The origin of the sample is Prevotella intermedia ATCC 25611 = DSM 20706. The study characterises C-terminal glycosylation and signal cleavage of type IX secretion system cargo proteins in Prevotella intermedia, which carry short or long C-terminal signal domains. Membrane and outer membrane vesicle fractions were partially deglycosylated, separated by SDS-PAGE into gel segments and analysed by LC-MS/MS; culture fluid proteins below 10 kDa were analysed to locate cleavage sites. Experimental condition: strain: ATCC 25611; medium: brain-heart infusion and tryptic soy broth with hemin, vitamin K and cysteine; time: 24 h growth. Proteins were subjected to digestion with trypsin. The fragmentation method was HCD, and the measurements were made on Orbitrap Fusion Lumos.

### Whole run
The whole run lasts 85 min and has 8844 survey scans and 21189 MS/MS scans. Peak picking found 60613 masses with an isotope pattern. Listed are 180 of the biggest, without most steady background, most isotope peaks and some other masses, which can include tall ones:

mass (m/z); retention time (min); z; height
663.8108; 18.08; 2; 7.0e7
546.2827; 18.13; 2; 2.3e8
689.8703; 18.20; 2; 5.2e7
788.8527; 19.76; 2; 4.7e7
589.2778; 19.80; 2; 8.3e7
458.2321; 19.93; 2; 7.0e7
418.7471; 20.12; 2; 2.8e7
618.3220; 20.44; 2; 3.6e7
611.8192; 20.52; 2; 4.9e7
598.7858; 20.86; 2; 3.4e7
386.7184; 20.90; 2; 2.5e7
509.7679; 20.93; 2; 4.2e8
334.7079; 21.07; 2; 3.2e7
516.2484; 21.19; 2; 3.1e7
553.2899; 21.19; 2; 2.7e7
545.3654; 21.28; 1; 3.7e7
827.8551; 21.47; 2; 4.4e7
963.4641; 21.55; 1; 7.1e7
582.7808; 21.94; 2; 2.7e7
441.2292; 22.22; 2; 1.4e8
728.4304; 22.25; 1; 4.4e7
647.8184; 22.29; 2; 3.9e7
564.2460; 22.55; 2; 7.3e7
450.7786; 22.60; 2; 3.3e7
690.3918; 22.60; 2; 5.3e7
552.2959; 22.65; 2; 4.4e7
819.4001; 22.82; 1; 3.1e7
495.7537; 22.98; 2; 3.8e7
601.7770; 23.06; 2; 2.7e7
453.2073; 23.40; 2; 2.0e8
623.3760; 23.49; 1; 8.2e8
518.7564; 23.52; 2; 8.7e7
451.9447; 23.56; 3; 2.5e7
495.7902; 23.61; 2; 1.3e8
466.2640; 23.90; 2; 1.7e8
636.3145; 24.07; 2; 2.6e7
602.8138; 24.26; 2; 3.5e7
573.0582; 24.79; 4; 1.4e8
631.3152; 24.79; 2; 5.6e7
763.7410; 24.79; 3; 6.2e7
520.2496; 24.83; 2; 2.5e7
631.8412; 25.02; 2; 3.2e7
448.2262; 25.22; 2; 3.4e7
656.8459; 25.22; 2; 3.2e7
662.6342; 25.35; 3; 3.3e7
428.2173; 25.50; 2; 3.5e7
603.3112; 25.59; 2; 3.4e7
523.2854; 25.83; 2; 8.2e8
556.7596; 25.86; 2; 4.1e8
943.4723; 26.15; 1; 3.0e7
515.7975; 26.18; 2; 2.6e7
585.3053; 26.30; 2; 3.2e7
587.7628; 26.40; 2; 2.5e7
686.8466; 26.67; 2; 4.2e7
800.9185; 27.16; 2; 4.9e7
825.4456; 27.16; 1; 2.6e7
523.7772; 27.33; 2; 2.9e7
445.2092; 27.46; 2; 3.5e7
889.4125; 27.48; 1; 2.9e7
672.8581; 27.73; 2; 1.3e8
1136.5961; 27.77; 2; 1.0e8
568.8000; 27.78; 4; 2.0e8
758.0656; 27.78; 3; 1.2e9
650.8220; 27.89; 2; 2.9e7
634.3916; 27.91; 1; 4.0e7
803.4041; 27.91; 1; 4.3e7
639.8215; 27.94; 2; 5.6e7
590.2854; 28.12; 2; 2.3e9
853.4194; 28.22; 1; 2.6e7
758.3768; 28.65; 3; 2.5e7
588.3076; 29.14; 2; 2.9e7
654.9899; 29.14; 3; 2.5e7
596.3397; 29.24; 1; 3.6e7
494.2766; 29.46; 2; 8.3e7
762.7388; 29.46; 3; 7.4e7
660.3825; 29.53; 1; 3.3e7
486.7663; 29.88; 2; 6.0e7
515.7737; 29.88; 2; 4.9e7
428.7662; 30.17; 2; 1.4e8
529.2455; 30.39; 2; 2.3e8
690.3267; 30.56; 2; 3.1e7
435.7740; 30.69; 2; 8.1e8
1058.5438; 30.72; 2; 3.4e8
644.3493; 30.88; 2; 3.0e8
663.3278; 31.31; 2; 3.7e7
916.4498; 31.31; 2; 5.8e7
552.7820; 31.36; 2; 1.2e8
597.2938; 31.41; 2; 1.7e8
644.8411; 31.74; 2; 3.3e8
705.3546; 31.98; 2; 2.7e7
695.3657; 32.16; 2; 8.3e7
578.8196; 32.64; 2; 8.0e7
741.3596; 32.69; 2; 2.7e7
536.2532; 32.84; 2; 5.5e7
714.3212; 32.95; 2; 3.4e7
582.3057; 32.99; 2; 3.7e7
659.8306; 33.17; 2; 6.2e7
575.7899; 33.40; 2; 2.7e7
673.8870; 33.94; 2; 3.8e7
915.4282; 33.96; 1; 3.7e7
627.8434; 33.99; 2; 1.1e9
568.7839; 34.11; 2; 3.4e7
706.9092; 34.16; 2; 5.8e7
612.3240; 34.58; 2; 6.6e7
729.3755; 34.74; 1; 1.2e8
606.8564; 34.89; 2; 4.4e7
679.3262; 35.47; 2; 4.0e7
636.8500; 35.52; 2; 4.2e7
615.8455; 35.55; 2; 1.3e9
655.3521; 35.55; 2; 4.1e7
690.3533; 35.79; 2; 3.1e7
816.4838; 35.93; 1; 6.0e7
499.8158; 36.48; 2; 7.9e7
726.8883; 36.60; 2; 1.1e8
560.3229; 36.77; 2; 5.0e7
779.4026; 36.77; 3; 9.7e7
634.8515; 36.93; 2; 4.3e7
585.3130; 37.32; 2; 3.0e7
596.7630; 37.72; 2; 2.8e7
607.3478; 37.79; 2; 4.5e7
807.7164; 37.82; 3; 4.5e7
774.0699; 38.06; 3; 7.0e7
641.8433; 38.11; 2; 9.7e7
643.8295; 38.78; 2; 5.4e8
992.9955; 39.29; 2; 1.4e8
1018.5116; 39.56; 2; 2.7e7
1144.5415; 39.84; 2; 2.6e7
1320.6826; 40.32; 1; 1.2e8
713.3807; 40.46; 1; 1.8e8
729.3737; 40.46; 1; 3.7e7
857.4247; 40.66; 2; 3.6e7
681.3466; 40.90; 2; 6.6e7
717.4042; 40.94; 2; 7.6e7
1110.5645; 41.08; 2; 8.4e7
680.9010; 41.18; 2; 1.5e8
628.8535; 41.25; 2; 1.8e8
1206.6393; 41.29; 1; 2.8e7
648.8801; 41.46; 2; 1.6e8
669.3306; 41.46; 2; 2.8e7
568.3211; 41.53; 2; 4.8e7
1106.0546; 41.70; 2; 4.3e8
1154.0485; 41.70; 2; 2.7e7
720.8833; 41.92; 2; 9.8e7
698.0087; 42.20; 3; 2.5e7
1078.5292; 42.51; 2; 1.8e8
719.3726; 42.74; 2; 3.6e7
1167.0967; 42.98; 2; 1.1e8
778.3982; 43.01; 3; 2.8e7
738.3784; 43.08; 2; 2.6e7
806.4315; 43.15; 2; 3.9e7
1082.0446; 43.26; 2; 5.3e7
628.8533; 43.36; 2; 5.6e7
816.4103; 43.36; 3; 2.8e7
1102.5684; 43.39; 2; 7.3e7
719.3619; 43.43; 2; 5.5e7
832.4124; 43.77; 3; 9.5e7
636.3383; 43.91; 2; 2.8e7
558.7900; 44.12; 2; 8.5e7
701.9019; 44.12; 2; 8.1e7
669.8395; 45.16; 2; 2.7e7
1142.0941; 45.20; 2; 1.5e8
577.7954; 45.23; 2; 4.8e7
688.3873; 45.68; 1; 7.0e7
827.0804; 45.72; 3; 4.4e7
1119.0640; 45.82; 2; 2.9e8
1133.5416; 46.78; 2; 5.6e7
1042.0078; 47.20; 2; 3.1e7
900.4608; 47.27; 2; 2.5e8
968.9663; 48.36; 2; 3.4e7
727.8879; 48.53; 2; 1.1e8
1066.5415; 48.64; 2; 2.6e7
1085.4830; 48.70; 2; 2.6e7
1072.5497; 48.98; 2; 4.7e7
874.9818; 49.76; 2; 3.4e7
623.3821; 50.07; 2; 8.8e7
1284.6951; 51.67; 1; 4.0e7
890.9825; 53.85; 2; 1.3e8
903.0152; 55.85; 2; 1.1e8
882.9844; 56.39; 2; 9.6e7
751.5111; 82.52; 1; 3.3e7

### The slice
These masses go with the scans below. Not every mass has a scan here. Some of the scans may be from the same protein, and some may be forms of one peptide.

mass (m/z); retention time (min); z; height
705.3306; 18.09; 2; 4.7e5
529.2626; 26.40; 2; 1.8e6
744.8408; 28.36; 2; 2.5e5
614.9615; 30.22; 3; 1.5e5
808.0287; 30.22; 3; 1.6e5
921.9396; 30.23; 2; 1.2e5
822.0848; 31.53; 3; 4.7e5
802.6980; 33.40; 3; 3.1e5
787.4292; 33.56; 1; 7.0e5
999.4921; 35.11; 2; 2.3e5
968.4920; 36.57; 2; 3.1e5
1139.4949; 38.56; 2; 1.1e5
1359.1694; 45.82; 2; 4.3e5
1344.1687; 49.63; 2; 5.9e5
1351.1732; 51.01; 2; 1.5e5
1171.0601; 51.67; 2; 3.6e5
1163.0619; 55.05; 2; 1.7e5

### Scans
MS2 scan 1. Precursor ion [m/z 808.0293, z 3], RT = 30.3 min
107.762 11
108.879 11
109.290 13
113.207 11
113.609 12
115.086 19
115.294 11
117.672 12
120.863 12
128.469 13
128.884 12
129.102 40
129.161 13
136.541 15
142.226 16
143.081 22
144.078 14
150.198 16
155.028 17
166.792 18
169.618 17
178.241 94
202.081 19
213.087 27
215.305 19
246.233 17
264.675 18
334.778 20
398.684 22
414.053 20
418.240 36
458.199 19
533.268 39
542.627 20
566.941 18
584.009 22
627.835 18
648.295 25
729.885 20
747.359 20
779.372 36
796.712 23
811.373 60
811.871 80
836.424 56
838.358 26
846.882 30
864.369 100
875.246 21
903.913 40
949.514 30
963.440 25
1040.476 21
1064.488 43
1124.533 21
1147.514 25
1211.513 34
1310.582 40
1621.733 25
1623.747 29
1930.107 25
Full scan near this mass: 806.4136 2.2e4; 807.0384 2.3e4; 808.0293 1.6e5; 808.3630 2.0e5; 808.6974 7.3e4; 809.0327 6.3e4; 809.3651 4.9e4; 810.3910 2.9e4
Peptide call: AANSGNTNAPDVVM[+15.9949]TVTDDDDRK (confident, 99%)
Protein: DUF4595 domain-containing protein (CTM50_11105, A0A246EX88)
Annotated peaks: a2 = 115.086, y1-18 = 129.102, b2 = 143.081, y3 = 418.240, y4 = 533.268, y5 = 648.295, y14-64^2 = 779.372, y14^2 = 811.373, y14^2 M+1 = 811.871, y15^2 = 846.882, y7 = 864.369, y16^2 = 903.913, y8 = 963.440, y9 = 1064.488, y10-64 = 1147.514, y10 = 1211.513, y11 = 1310.582, y14 = 1621.733

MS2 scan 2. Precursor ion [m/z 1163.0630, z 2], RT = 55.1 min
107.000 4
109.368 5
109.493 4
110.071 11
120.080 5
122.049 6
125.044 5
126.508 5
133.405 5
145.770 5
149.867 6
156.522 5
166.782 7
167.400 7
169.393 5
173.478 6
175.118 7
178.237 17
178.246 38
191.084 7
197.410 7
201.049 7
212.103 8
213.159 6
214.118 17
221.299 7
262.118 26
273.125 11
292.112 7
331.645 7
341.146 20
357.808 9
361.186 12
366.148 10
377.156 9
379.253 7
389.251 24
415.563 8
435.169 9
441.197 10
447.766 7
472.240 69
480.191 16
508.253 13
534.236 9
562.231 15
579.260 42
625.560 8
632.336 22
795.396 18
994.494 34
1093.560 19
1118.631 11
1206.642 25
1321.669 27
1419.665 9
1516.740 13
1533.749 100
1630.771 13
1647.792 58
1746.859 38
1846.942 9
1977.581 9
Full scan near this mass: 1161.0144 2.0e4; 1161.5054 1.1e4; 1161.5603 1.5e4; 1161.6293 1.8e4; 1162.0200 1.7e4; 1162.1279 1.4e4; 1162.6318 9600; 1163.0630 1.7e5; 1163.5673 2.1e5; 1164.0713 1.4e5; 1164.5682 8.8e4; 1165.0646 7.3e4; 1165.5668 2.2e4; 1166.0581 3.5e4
Peptide call: SMFNVVNPDDIVAQYGADTLR (confident, 99%)
Protein: Leucine--tRNA ligase (leuS, A0A424Z8D8)
Annotated peaks: imm(F) = 120.080, y1 = 175.118, a2 = 191.084, internal NP = 212.103, internal IV = 213.159, internal NV = 214.118, internal FN = 262.118, internal FNV = 361.186, b3 = 366.148, y3 = 389.251, internal PDDI = 441.197, b4 = 480.191, b5-17 = 562.231, b5 = 579.260, y6 = 632.336, y7 = 795.396, y9 = 994.494, y10 = 1093.560, y11 = 1206.642, y12 = 1321.669, y13-17 = 1419.665, y14 = 1533.749, y15-17 = 1630.771, y15 = 1647.792, y16 = 1746.859

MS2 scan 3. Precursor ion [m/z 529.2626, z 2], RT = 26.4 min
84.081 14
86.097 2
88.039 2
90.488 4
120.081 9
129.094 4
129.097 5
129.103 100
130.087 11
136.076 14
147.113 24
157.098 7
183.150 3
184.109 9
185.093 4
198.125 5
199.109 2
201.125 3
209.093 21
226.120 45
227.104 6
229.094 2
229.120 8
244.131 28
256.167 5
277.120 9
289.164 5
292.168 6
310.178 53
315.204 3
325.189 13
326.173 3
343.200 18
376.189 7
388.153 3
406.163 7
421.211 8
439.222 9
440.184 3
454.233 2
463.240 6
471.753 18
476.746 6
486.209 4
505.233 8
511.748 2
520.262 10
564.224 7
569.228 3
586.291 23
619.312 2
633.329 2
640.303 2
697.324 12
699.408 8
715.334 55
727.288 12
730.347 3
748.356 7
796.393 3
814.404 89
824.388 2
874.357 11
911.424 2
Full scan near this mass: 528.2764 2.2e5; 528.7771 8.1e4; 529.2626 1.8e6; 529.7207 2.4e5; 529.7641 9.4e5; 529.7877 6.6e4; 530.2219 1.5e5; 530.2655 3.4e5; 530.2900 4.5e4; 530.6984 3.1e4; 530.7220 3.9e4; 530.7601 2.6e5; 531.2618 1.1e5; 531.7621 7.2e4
Peptide call: DKVEFEYK (confident, 99%)
Protein: DUF4595 domain-containing protein (CTM50_11105, A0A246EX88)
Annotated peaks: imm(K-17) = 84.081, a1 = 88.039, imm(F) = 120.081, y1-18 = 129.103, y1-17 = 130.087, imm(Y) = 136.076, y1 = 147.113, internal VE-28 = 201.125, b2-18 = 226.120, b2-17 = 227.104, internal VE = 229.120, b2 = 244.131, internal EF = 277.120, y2-18 = 292.168, y2 = 310.178, a3 = 315.204, b3-18 = 325.189, b3-17 = 326.173, b3 = 343.200, internal VEF = 376.189, internal EFE-18 = 388.153, internal EFE = 406.163, y3-18 = 421.211, y3 = 439.222, internal FEY = 440.184, b4-18 = 454.233, y7-17^2 = 463.240, y7^2 = 471.753, internal VEFE = 505.233, prec-18^2 = 520.262, internal EFEY = 569.228, y4 = 586.291, b5 = 619.312, y5-18 = 697.324, y5 = 715.334, b6-18 = 730.347, b6 = 748.356, y6-18 = 796.393, y6 = 814.404, b7 = 911.424

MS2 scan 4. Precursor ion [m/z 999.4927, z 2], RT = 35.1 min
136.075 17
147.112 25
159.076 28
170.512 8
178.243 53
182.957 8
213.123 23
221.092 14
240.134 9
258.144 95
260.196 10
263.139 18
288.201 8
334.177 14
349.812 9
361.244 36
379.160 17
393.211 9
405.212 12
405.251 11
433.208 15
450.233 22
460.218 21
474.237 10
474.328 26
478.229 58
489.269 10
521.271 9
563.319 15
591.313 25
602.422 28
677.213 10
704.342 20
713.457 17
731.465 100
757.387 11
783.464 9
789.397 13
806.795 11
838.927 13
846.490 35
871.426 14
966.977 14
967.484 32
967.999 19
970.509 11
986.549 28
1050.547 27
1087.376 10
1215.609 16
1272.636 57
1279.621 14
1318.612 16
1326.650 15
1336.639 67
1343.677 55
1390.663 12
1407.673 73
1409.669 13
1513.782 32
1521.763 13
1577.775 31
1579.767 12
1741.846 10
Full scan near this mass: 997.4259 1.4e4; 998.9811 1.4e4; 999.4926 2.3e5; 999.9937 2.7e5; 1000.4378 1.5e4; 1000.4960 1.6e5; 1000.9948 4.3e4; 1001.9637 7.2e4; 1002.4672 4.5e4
Peptide call: unknown

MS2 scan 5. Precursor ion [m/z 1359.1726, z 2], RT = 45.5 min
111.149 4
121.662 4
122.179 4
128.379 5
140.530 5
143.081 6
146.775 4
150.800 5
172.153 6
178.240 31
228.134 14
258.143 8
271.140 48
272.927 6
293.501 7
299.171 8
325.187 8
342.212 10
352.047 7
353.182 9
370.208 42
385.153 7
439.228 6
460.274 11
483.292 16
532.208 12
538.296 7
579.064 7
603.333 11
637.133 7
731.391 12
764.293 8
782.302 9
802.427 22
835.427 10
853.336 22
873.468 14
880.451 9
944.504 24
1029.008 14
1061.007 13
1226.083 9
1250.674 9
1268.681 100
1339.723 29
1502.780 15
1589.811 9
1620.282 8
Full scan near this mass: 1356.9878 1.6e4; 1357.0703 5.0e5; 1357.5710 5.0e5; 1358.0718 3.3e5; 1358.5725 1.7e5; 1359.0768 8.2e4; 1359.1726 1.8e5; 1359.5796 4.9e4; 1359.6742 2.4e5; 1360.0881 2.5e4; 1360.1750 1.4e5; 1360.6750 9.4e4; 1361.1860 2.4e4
Peptide call: AAQVLNPGTM[+15.9949]ESYAPQVAAAQE[+14.0157]ALEK (likely, 70%) / AAQVLNP[+15.9949]GTMESYAPQVAAAQE[+14.0157]ALEK (unlikely, 20%)
The doubt is over which residue is modified.
Protein: Glucose-6-phosphate isomerase (pgi, A0AAD1BJ83)
Annotated peaks (first sequence): b2 = 143.081, internal QV = 228.134, y2-18 = 258.143, b3 = 271.140, internal AQV = 299.171, internal LNP = 325.187, a4 = 342.212, b4-17 = 353.182, b4 = 370.208, y4 = 460.274, b5 = 483.292, internal PGTM[+15.9949]E = 532.208, internal PQVAAA = 538.296, y5 = 603.333, y6 = 731.391, y7 = 802.427, b9-17 = 835.427, y8 = 873.468, y9 = 944.504, y20-64^2 = 1029.008, y20^2 = 1061.007, y12-18 = 1250.674, y12 = 1268.681, y13 = 1339.723, y14 = 1502.780, y15 = 1589.811

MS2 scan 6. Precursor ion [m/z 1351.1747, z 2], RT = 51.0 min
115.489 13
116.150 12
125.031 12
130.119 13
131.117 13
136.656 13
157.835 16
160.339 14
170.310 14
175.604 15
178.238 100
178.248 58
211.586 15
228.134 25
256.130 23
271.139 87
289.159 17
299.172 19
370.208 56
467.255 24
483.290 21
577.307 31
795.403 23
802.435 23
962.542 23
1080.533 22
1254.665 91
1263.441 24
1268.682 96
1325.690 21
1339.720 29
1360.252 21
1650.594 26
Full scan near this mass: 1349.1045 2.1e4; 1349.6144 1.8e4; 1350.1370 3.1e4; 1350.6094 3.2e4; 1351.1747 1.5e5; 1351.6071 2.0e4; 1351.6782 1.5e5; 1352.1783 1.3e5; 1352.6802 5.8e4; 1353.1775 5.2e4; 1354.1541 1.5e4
Peptide call: AAQVLNPGTMESYAPQVAAAQE[+14.0157]ALEK (unlikely, 20%) / AAQVLNPGTMESYAPQVAAAQEALE[+14.0157]K (unlikely, 20%) / anything else (possible, 60%)
The doubt is over which residue is modified.
Protein: Glucose-6-phosphate isomerase (pgi, A0AAD1BJ83), if the peptide is right
Annotated peaks (first sequence): internal PGT = 256.130, b3 = 271.139, internal AQV = 299.172, b4 = 370.208, b5 = 483.290, y15^2 = 795.403, y7 = 802.435, y12 = 1268.682, y13 = 1339.720

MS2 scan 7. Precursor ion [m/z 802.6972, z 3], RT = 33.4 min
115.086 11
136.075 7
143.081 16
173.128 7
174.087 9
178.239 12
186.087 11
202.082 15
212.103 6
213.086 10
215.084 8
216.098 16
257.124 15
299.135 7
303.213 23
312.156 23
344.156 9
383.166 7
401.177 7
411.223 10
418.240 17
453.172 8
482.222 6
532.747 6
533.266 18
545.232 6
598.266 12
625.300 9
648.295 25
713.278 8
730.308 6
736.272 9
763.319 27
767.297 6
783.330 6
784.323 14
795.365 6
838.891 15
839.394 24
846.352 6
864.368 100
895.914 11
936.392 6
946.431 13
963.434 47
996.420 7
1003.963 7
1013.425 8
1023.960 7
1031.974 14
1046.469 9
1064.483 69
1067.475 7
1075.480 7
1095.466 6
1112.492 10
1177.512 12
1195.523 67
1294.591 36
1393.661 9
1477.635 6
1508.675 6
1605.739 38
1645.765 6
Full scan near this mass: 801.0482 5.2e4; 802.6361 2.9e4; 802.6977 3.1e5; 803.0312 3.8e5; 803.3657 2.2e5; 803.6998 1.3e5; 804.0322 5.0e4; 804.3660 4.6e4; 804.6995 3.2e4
Against scan 1, the neutral mass is about 16.00 Da lighter. Recurring here: scan 1's b2, y3, y4, y5, y7, y8 and y9. Moved by the same mass, divided by the ion's charge: scan 1's y10 to 1195.523, y11 to 1294.591, y14 to 1605.739, y15^2 to 838.891, y16^2 to 895.914.
Peptide call: AANSGNTNAPDVVMTVTDDDDRK (confident, 99%)
Protein: DUF4595 domain-containing protein (CTM50_11105, A0A246EX88)
Annotated peaks: a2 = 115.086, b2 = 143.081, internal NS-28 = 174.087, internal AN = 186.087, internal NS = 202.082, internal PD = 213.086, internal NT = 216.098, b3 = 257.124, y2 = 303.213, internal PDV = 312.156, b4 = 344.156, b5-18 = 383.166, b5 = 401.177, internal PDVV = 411.223, y3 = 418.240, y8^2 = 482.222, y9^2 = 532.747, y4 = 533.266, y10^2 = 598.266, y5 = 648.295, b8-17 = 713.278, b8 = 730.308, y6 = 763.319, b9-18 = 783.330, b9-17 = 784.323, y15^2 = 838.891, y15^2 M+1 = 839.394, y7-18 = 846.352, y7 = 864.368, y16^2 = 895.914, y17^2 = 946.431, y8 = 963.434, b11 = 1013.425, y19^2 = 1031.974, y9-18 = 1046.469, y9 = 1064.483, y20^2 = 1075.480, b12-17 = 1095.466, b12 = 1112.492, y10-18 = 1177.512, y10 = 1195.523, y11 = 1294.591, y12 = 1393.661, y13 = 1508.675, y14 = 1605.739

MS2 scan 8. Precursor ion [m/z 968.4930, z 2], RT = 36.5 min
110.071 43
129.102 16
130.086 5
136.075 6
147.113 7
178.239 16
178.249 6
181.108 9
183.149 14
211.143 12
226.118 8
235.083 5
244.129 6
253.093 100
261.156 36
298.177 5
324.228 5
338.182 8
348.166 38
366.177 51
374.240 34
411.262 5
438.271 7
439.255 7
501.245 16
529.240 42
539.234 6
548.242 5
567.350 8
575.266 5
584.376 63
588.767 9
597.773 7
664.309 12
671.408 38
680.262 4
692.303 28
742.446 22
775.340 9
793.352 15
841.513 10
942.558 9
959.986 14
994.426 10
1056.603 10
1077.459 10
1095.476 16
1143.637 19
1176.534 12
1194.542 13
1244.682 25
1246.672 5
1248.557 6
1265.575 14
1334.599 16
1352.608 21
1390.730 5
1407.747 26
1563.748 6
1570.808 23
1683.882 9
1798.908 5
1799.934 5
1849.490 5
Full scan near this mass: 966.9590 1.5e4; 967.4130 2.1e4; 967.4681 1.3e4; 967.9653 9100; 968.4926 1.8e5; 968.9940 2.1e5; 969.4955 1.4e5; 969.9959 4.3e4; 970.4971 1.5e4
Peptide call: HDIYYTSNTVASPILNK (confident, 99%)
Protein: DUF4595 domain-containing protein (CTM50_11105, A0A246EX88)
Annotated peaks: imm(H) = 110.071, y1-18 = 129.102, y1-17 = 130.086, imm(Y) = 136.075, y1 = 147.113, internal PI-28 = 183.149, internal PI = 211.143, b2-18 = 235.083, y2-17 = 244.129, b2 = 253.093, y2 = 261.156, internal SPI = 298.177, internal PIL = 324.228, a3 = 338.182, b3-18 = 348.166, b3 = 366.177, y3 = 374.240, internal SPIL = 411.262, internal PILN = 438.271, a4 = 501.245, b4 = 529.240, b9-18^2 = 539.234, b9^2 = 548.242, y5-17 = 567.350, y5 = 584.376, b10-18^2 = 588.767, b10^2 = 597.773, a5 = 664.309, y6 = 671.408, b5 = 692.303, y7 = 742.446, b6-18 = 775.340, b6 = 793.352, y8 = 841.513, y9 = 942.558, prec-17^2 = 959.986, b8 = 994.426, y10 = 1056.603, b9-18 = 1077.459, b9 = 1095.476, y11 = 1143.637, b10-18 = 1176.534, b10 = 1194.542, y12 = 1244.682, b11-17 = 1248.557, b11 = 1265.575, b12-18 = 1334.599, b12 = 1352.608, y13-17 = 1390.730, y13 = 1407.747, y14 = 1570.808, y15 = 1683.882, y16 = 1798.908

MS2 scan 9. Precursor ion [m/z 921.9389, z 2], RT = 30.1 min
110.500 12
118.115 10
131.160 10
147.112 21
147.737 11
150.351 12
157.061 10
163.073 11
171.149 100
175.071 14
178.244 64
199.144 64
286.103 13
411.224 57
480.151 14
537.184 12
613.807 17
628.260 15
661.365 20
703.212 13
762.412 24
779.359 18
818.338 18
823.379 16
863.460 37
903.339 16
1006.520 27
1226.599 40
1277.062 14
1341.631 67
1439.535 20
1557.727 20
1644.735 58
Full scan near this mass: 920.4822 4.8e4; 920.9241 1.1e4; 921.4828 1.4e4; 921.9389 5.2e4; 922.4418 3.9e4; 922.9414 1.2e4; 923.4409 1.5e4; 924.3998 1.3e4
Peptide call: VVSSEDGYE[+14.0157]TTHITYK (probable, 90%)
Protein: DUF4595 domain-containing protein (CTM50_11105, A0A246EX88)
Annotated peaks: y1 = 147.112, internal SS-18 = 157.061, a2 = 171.149, internal SS = 175.071, b2 = 199.144, y3 = 411.224, y10^2 = 613.807, y5 = 661.365, y6 = 762.412, y13^2 = 779.359, y7 = 863.460, y8 = 1006.520, y10 = 1226.599, y11 = 1341.631, y14 = 1644.735

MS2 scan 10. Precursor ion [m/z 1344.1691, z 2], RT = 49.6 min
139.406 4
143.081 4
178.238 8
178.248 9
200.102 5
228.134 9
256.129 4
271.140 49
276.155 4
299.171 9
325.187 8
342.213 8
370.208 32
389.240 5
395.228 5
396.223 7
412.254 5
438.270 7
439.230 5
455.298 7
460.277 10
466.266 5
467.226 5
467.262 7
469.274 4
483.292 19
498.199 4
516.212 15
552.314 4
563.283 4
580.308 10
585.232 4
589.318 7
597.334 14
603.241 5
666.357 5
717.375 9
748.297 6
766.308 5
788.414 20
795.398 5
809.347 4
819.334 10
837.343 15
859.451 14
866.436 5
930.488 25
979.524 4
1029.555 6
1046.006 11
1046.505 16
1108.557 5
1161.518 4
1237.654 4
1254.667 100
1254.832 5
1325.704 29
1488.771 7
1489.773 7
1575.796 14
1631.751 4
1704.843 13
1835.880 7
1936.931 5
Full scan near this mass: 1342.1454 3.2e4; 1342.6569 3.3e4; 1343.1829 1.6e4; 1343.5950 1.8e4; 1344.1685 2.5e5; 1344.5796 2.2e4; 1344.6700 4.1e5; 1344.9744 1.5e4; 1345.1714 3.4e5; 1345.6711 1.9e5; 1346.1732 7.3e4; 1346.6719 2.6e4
Peptide call: AAQVLNPGTMESYAPQVAAAQEALEK (confident, 99%)
Protein: Glucose-6-phosphate isomerase (pgi, A0AAD1BJ83)
Annotated peaks: b2 = 143.081, internal AQ = 200.102, internal QV = 228.134, internal PGT = 256.129, b3 = 271.140, y2 = 276.155, internal AQV = 299.171, internal LNP = 325.187, a4 = 342.213, b4 = 370.208, y3 = 389.240, internal APQV = 396.223, internal AQVL = 412.254, a5 = 455.298, y4 = 460.277, b5-17 = 466.266, internal PQVAA = 467.262, b5 = 483.292, internal PGTME = 516.212, b6-17 = 580.308, y5 = 589.318, b6 = 597.334, internal PGTMES = 603.241, y6 = 717.375, y7 = 788.414, y8 = 859.451, y9 = 930.488, y10 = 1029.555, y20^2 = 1046.006, y20^2 M+1 = 1046.505, y12 = 1254.667, y13 = 1325.704, y14 = 1488.771, y14 M+1 = 1489.773, y15 = 1575.796, y16 = 1704.843, y17 = 1835.880, y18 = 1936.931

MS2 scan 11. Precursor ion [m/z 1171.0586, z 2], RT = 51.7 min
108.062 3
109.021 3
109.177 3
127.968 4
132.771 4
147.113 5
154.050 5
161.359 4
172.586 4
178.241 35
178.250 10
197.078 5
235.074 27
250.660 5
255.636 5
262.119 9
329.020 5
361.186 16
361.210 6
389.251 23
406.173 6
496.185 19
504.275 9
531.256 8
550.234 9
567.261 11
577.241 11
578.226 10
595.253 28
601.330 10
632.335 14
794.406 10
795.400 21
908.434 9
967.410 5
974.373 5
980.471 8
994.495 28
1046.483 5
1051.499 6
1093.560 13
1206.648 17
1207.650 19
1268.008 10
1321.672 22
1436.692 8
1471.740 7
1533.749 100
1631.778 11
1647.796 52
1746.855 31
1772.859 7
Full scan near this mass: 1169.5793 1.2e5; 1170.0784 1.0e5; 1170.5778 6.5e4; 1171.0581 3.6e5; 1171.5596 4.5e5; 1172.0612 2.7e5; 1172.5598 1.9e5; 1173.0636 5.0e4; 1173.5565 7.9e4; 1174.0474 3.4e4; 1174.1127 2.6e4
Relative to scan 2, the neutral mass is about 15.99 Da heavier. Shared peaks include scan 2's y7, y9, y10, y11, y12, y14, y15 and y16. Shifted by that mass: scan 2's b4 to 496.185, b5 to 595.253.
Peptide call: SM[+15.9949]FNVVNPDDIVAQYGADTLR (confident, 99%)
Protein: Leucine--tRNA ligase (leuS, A0A424Z8D8)
Annotated peaks: b2 = 235.074, internal FN = 262.119, internal FNV = 361.186, y3 = 389.251, b4 = 496.185, y4 = 504.275, b5-64 = 531.256, a5 = 567.261, b5-18 = 577.241, b5-17 = 578.226, b5 = 595.253, y6 = 632.335, y7 = 795.400, y9 = 994.495, y10 = 1093.560, y11 = 1206.648, y11 M+1 = 1207.650, y12 = 1321.672, y13 = 1436.692, y14 = 1533.749, y15 = 1647.796, y16 = 1746.855

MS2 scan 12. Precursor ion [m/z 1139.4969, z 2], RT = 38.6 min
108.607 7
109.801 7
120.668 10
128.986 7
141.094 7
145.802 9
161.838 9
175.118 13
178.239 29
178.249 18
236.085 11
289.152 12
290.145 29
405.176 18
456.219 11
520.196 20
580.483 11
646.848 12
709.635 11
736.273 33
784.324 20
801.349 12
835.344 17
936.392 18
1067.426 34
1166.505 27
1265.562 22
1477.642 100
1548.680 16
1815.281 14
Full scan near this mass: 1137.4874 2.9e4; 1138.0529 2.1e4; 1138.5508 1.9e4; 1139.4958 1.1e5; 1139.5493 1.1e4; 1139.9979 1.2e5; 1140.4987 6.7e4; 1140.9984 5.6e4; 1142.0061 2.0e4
Against scan 7, the neutral mass is about 128.09 Da lighter. Moved by the same mass: scan 7's y2 to 175.118 (y1 here), y3 to 290.145 (y2 here), y4 to 405.176 (y3 here), y5 to 520.196 (y4 here), y7 to 736.273 (y6 here).
Peptide call: AANSGNTNAPDVVMTVTDDDDR (confident, 99%)
Protein: DUF4595 domain-containing protein (CTM50_11105, A0A246EX88)
Annotated peaks: y1 = 175.118, y2 = 290.145, y3 = 405.176, y4 = 520.196, y6 = 736.273, b9-17 = 784.324, b9 = 801.349, y7 = 835.344, y8 = 936.392, y9 = 1067.426, y10 = 1166.505, y11 = 1265.562, y13 = 1477.642, y14 = 1548.680

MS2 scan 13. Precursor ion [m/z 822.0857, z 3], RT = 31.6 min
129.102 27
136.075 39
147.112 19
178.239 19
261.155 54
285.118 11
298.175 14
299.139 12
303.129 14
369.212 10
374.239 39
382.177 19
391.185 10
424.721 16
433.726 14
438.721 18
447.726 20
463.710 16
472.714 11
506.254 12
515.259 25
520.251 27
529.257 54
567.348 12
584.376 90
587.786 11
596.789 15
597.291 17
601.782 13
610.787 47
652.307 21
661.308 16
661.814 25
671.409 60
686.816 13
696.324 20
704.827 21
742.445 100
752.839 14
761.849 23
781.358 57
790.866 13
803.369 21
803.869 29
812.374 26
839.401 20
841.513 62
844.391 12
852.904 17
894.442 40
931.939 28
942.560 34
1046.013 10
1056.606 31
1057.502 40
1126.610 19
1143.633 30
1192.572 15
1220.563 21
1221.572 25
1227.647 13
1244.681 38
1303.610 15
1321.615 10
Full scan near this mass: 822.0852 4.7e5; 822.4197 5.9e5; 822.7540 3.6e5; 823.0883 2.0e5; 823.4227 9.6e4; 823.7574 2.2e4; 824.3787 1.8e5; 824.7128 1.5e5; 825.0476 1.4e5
Against scan 8, this peptide measures about 528.26 Da heavier. The peaks in common include that scan's y5, y6, y7, y8, y9, y10, y11 and y12. Shifted by that mass: that scan's b2 to 781.358 (b6 here), b3 to 894.442 (b7 here), b4 to 1057.502 (b8 here), b5 to 1220.563 (b9 here), b6 to 1321.615 (b10 here).
Peptide call: EKDRHDIYYTSNTVASPILNK (confident, 99%)
Protein: DUF4595 domain-containing protein (CTM50_11105, A0A246EX88)
Annotated peaks: y1-18 = 129.102, imm(Y) = 136.075, y1 = 147.112, y2 = 261.155, internal TSN-18 = 285.118, internal SPI = 298.175, internal TSN = 303.129, internal ASPI = 369.212, y3 = 374.239, b6-18^2 = 382.177, b6^2 = 391.185, b7-18^2 = 438.721, b7^2 = 447.726, b8-18^2 = 520.251, b8^2 = 529.257, y5-17 = 567.348, y5 = 584.376, b9-18^2 = 601.782, b9^2 = 610.787, b10-18^2 = 652.307, b10^2 = 661.308, b10^2 M+1 = 661.814, y6 = 671.409, b11^2 = 704.827, y7 = 742.445, b12-18^2 = 752.839, b12^2 = 761.849, b6 = 781.358, b13-18^2 = 803.369, b13-18^2 M+1 = 803.869, b13^2 = 812.374, y8 = 841.513, b14-18^2 = 852.904, b7 = 894.442, b16-18^2 = 931.939, y9 = 942.560, b18^2 = 1046.013, y10 = 1056.606, b8 = 1057.502, y11-17 = 1126.610, y11 = 1143.633, a9 = 1192.572, b9 = 1220.563, b9 M+1 = 1221.572, y12-17 = 1227.647, y12 = 1244.681, b10-18 = 1303.610, b10 = 1321.615

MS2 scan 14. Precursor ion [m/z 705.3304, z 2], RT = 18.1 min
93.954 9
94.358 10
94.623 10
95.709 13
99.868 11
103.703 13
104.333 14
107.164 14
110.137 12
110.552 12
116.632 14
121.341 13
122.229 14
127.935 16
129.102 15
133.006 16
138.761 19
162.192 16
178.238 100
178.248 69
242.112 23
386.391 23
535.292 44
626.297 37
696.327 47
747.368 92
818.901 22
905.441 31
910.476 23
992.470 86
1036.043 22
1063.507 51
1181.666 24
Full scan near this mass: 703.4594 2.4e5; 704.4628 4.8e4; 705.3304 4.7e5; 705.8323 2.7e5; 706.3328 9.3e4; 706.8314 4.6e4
Peptide call: GTTSASGTPDKMEK (probable, 90%)
Protein: a variant or close relative of Chitobiase (CTM50_11800, A0A2D3NG06)
Annotated peaks: y1-18 = 129.102, b3-18 = 242.112, y4 = 535.292, y12^2 = 626.297, prec-18^2 = 696.327, y6 = 747.368, y8 = 905.441, y9 = 992.470, y10 = 1063.507

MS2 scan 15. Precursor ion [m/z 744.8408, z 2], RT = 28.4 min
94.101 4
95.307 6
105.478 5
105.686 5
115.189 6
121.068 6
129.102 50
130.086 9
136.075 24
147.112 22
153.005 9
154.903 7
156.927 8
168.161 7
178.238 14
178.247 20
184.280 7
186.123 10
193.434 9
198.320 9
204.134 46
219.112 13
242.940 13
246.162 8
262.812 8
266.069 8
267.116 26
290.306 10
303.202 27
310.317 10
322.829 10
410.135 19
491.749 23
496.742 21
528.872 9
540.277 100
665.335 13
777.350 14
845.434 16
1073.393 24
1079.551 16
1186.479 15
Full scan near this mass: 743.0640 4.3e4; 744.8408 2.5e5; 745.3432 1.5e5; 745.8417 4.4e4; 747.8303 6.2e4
Peptide call: YMDPHNDEALVGK (confident, 99%)
Protein: Leucine--tRNA ligase (leuS, A0A424Z8D8)
Annotated peaks: y1-18 = 129.102, y1-17 = 130.086, imm(Y) = 136.075, y1 = 147.112, y2-18 = 186.123, y2 = 204.134, a2 = 267.116, y3 = 303.202, b3 = 410.135, y9^2 = 491.749, y10^2 = 540.277, y8 = 845.434, b9 = 1073.393, y10 = 1079.551, b10 = 1186.479

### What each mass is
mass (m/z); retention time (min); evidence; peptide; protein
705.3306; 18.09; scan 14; GTTSASGTPDKMEK; a variant or close relative of Chitobiase (A0A2D3NG06)
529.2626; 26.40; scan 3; DKVEFEYK; DUF4595 domain-containing protein (A0A246EX88)
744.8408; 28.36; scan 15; YMDPHNDEALVGK; leuS
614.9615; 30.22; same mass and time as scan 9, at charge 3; VVSSEDGYE[+14.0157]TTHITYK; DUF4595 domain-containing protein (A0A246EX88)
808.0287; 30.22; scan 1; AANSGNTNAPDVVM[+15.9949]TVTDDDDRK; DUF4595 domain-containing protein (A0A246EX88)
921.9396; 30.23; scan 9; VVSSEDGYE[+14.0157]TTHITYK; DUF4595 domain-containing protein (A0A246EX88)
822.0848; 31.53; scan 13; EKDRHDIYYTSNTVASPILNK; DUF4595 domain-containing protein (A0A246EX88)
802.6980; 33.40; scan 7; AANSGNTNAPDVVMTVTDDDDRK; DUF4595 domain-containing protein (A0A246EX88)
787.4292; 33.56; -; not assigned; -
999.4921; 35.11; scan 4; not assigned; -
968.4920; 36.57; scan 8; HDIYYTSNTVASPILNK; DUF4595 domain-containing protein (A0A246EX88)
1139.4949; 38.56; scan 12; AANSGNTNAPDVVMTVTDDDDR; DUF4595 domain-containing protein (A0A246EX88)
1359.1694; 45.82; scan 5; AAQVLNPGTM[+15.9949]ESYAPQVAAAQE[+14.0157]ALEK (site uncertain); pgi
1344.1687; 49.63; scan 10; AAQVLNPGTMESYAPQVAAAQEALEK; pgi
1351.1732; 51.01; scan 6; AAQVLNPGTMESYAPQVAAAQE[+14.0157]ALEK (only a guess); pgi, if the peptide is right
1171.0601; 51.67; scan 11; SM[+15.9949]FNVVNPDDIVAQYGADTLR; leuS
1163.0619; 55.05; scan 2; SMFNVVNPDDIVAQYGADTLR; leuS

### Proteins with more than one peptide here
- Scans 1, 3, 7, 8, 9, 12 and 13: 6 peptides of DUF4595 domain-containing protein (CTM50_11105, A0A246EX88). These scans cover residues 28-58, 102-117 and 132-152 of its 223 residues.
- Scans 2, 11 and 15: 2 peptides of Leucine--tRNA ligase (leuS, A0A424Z8D8). These scans cover residues 582-594 and 731-751 of its 949 residues.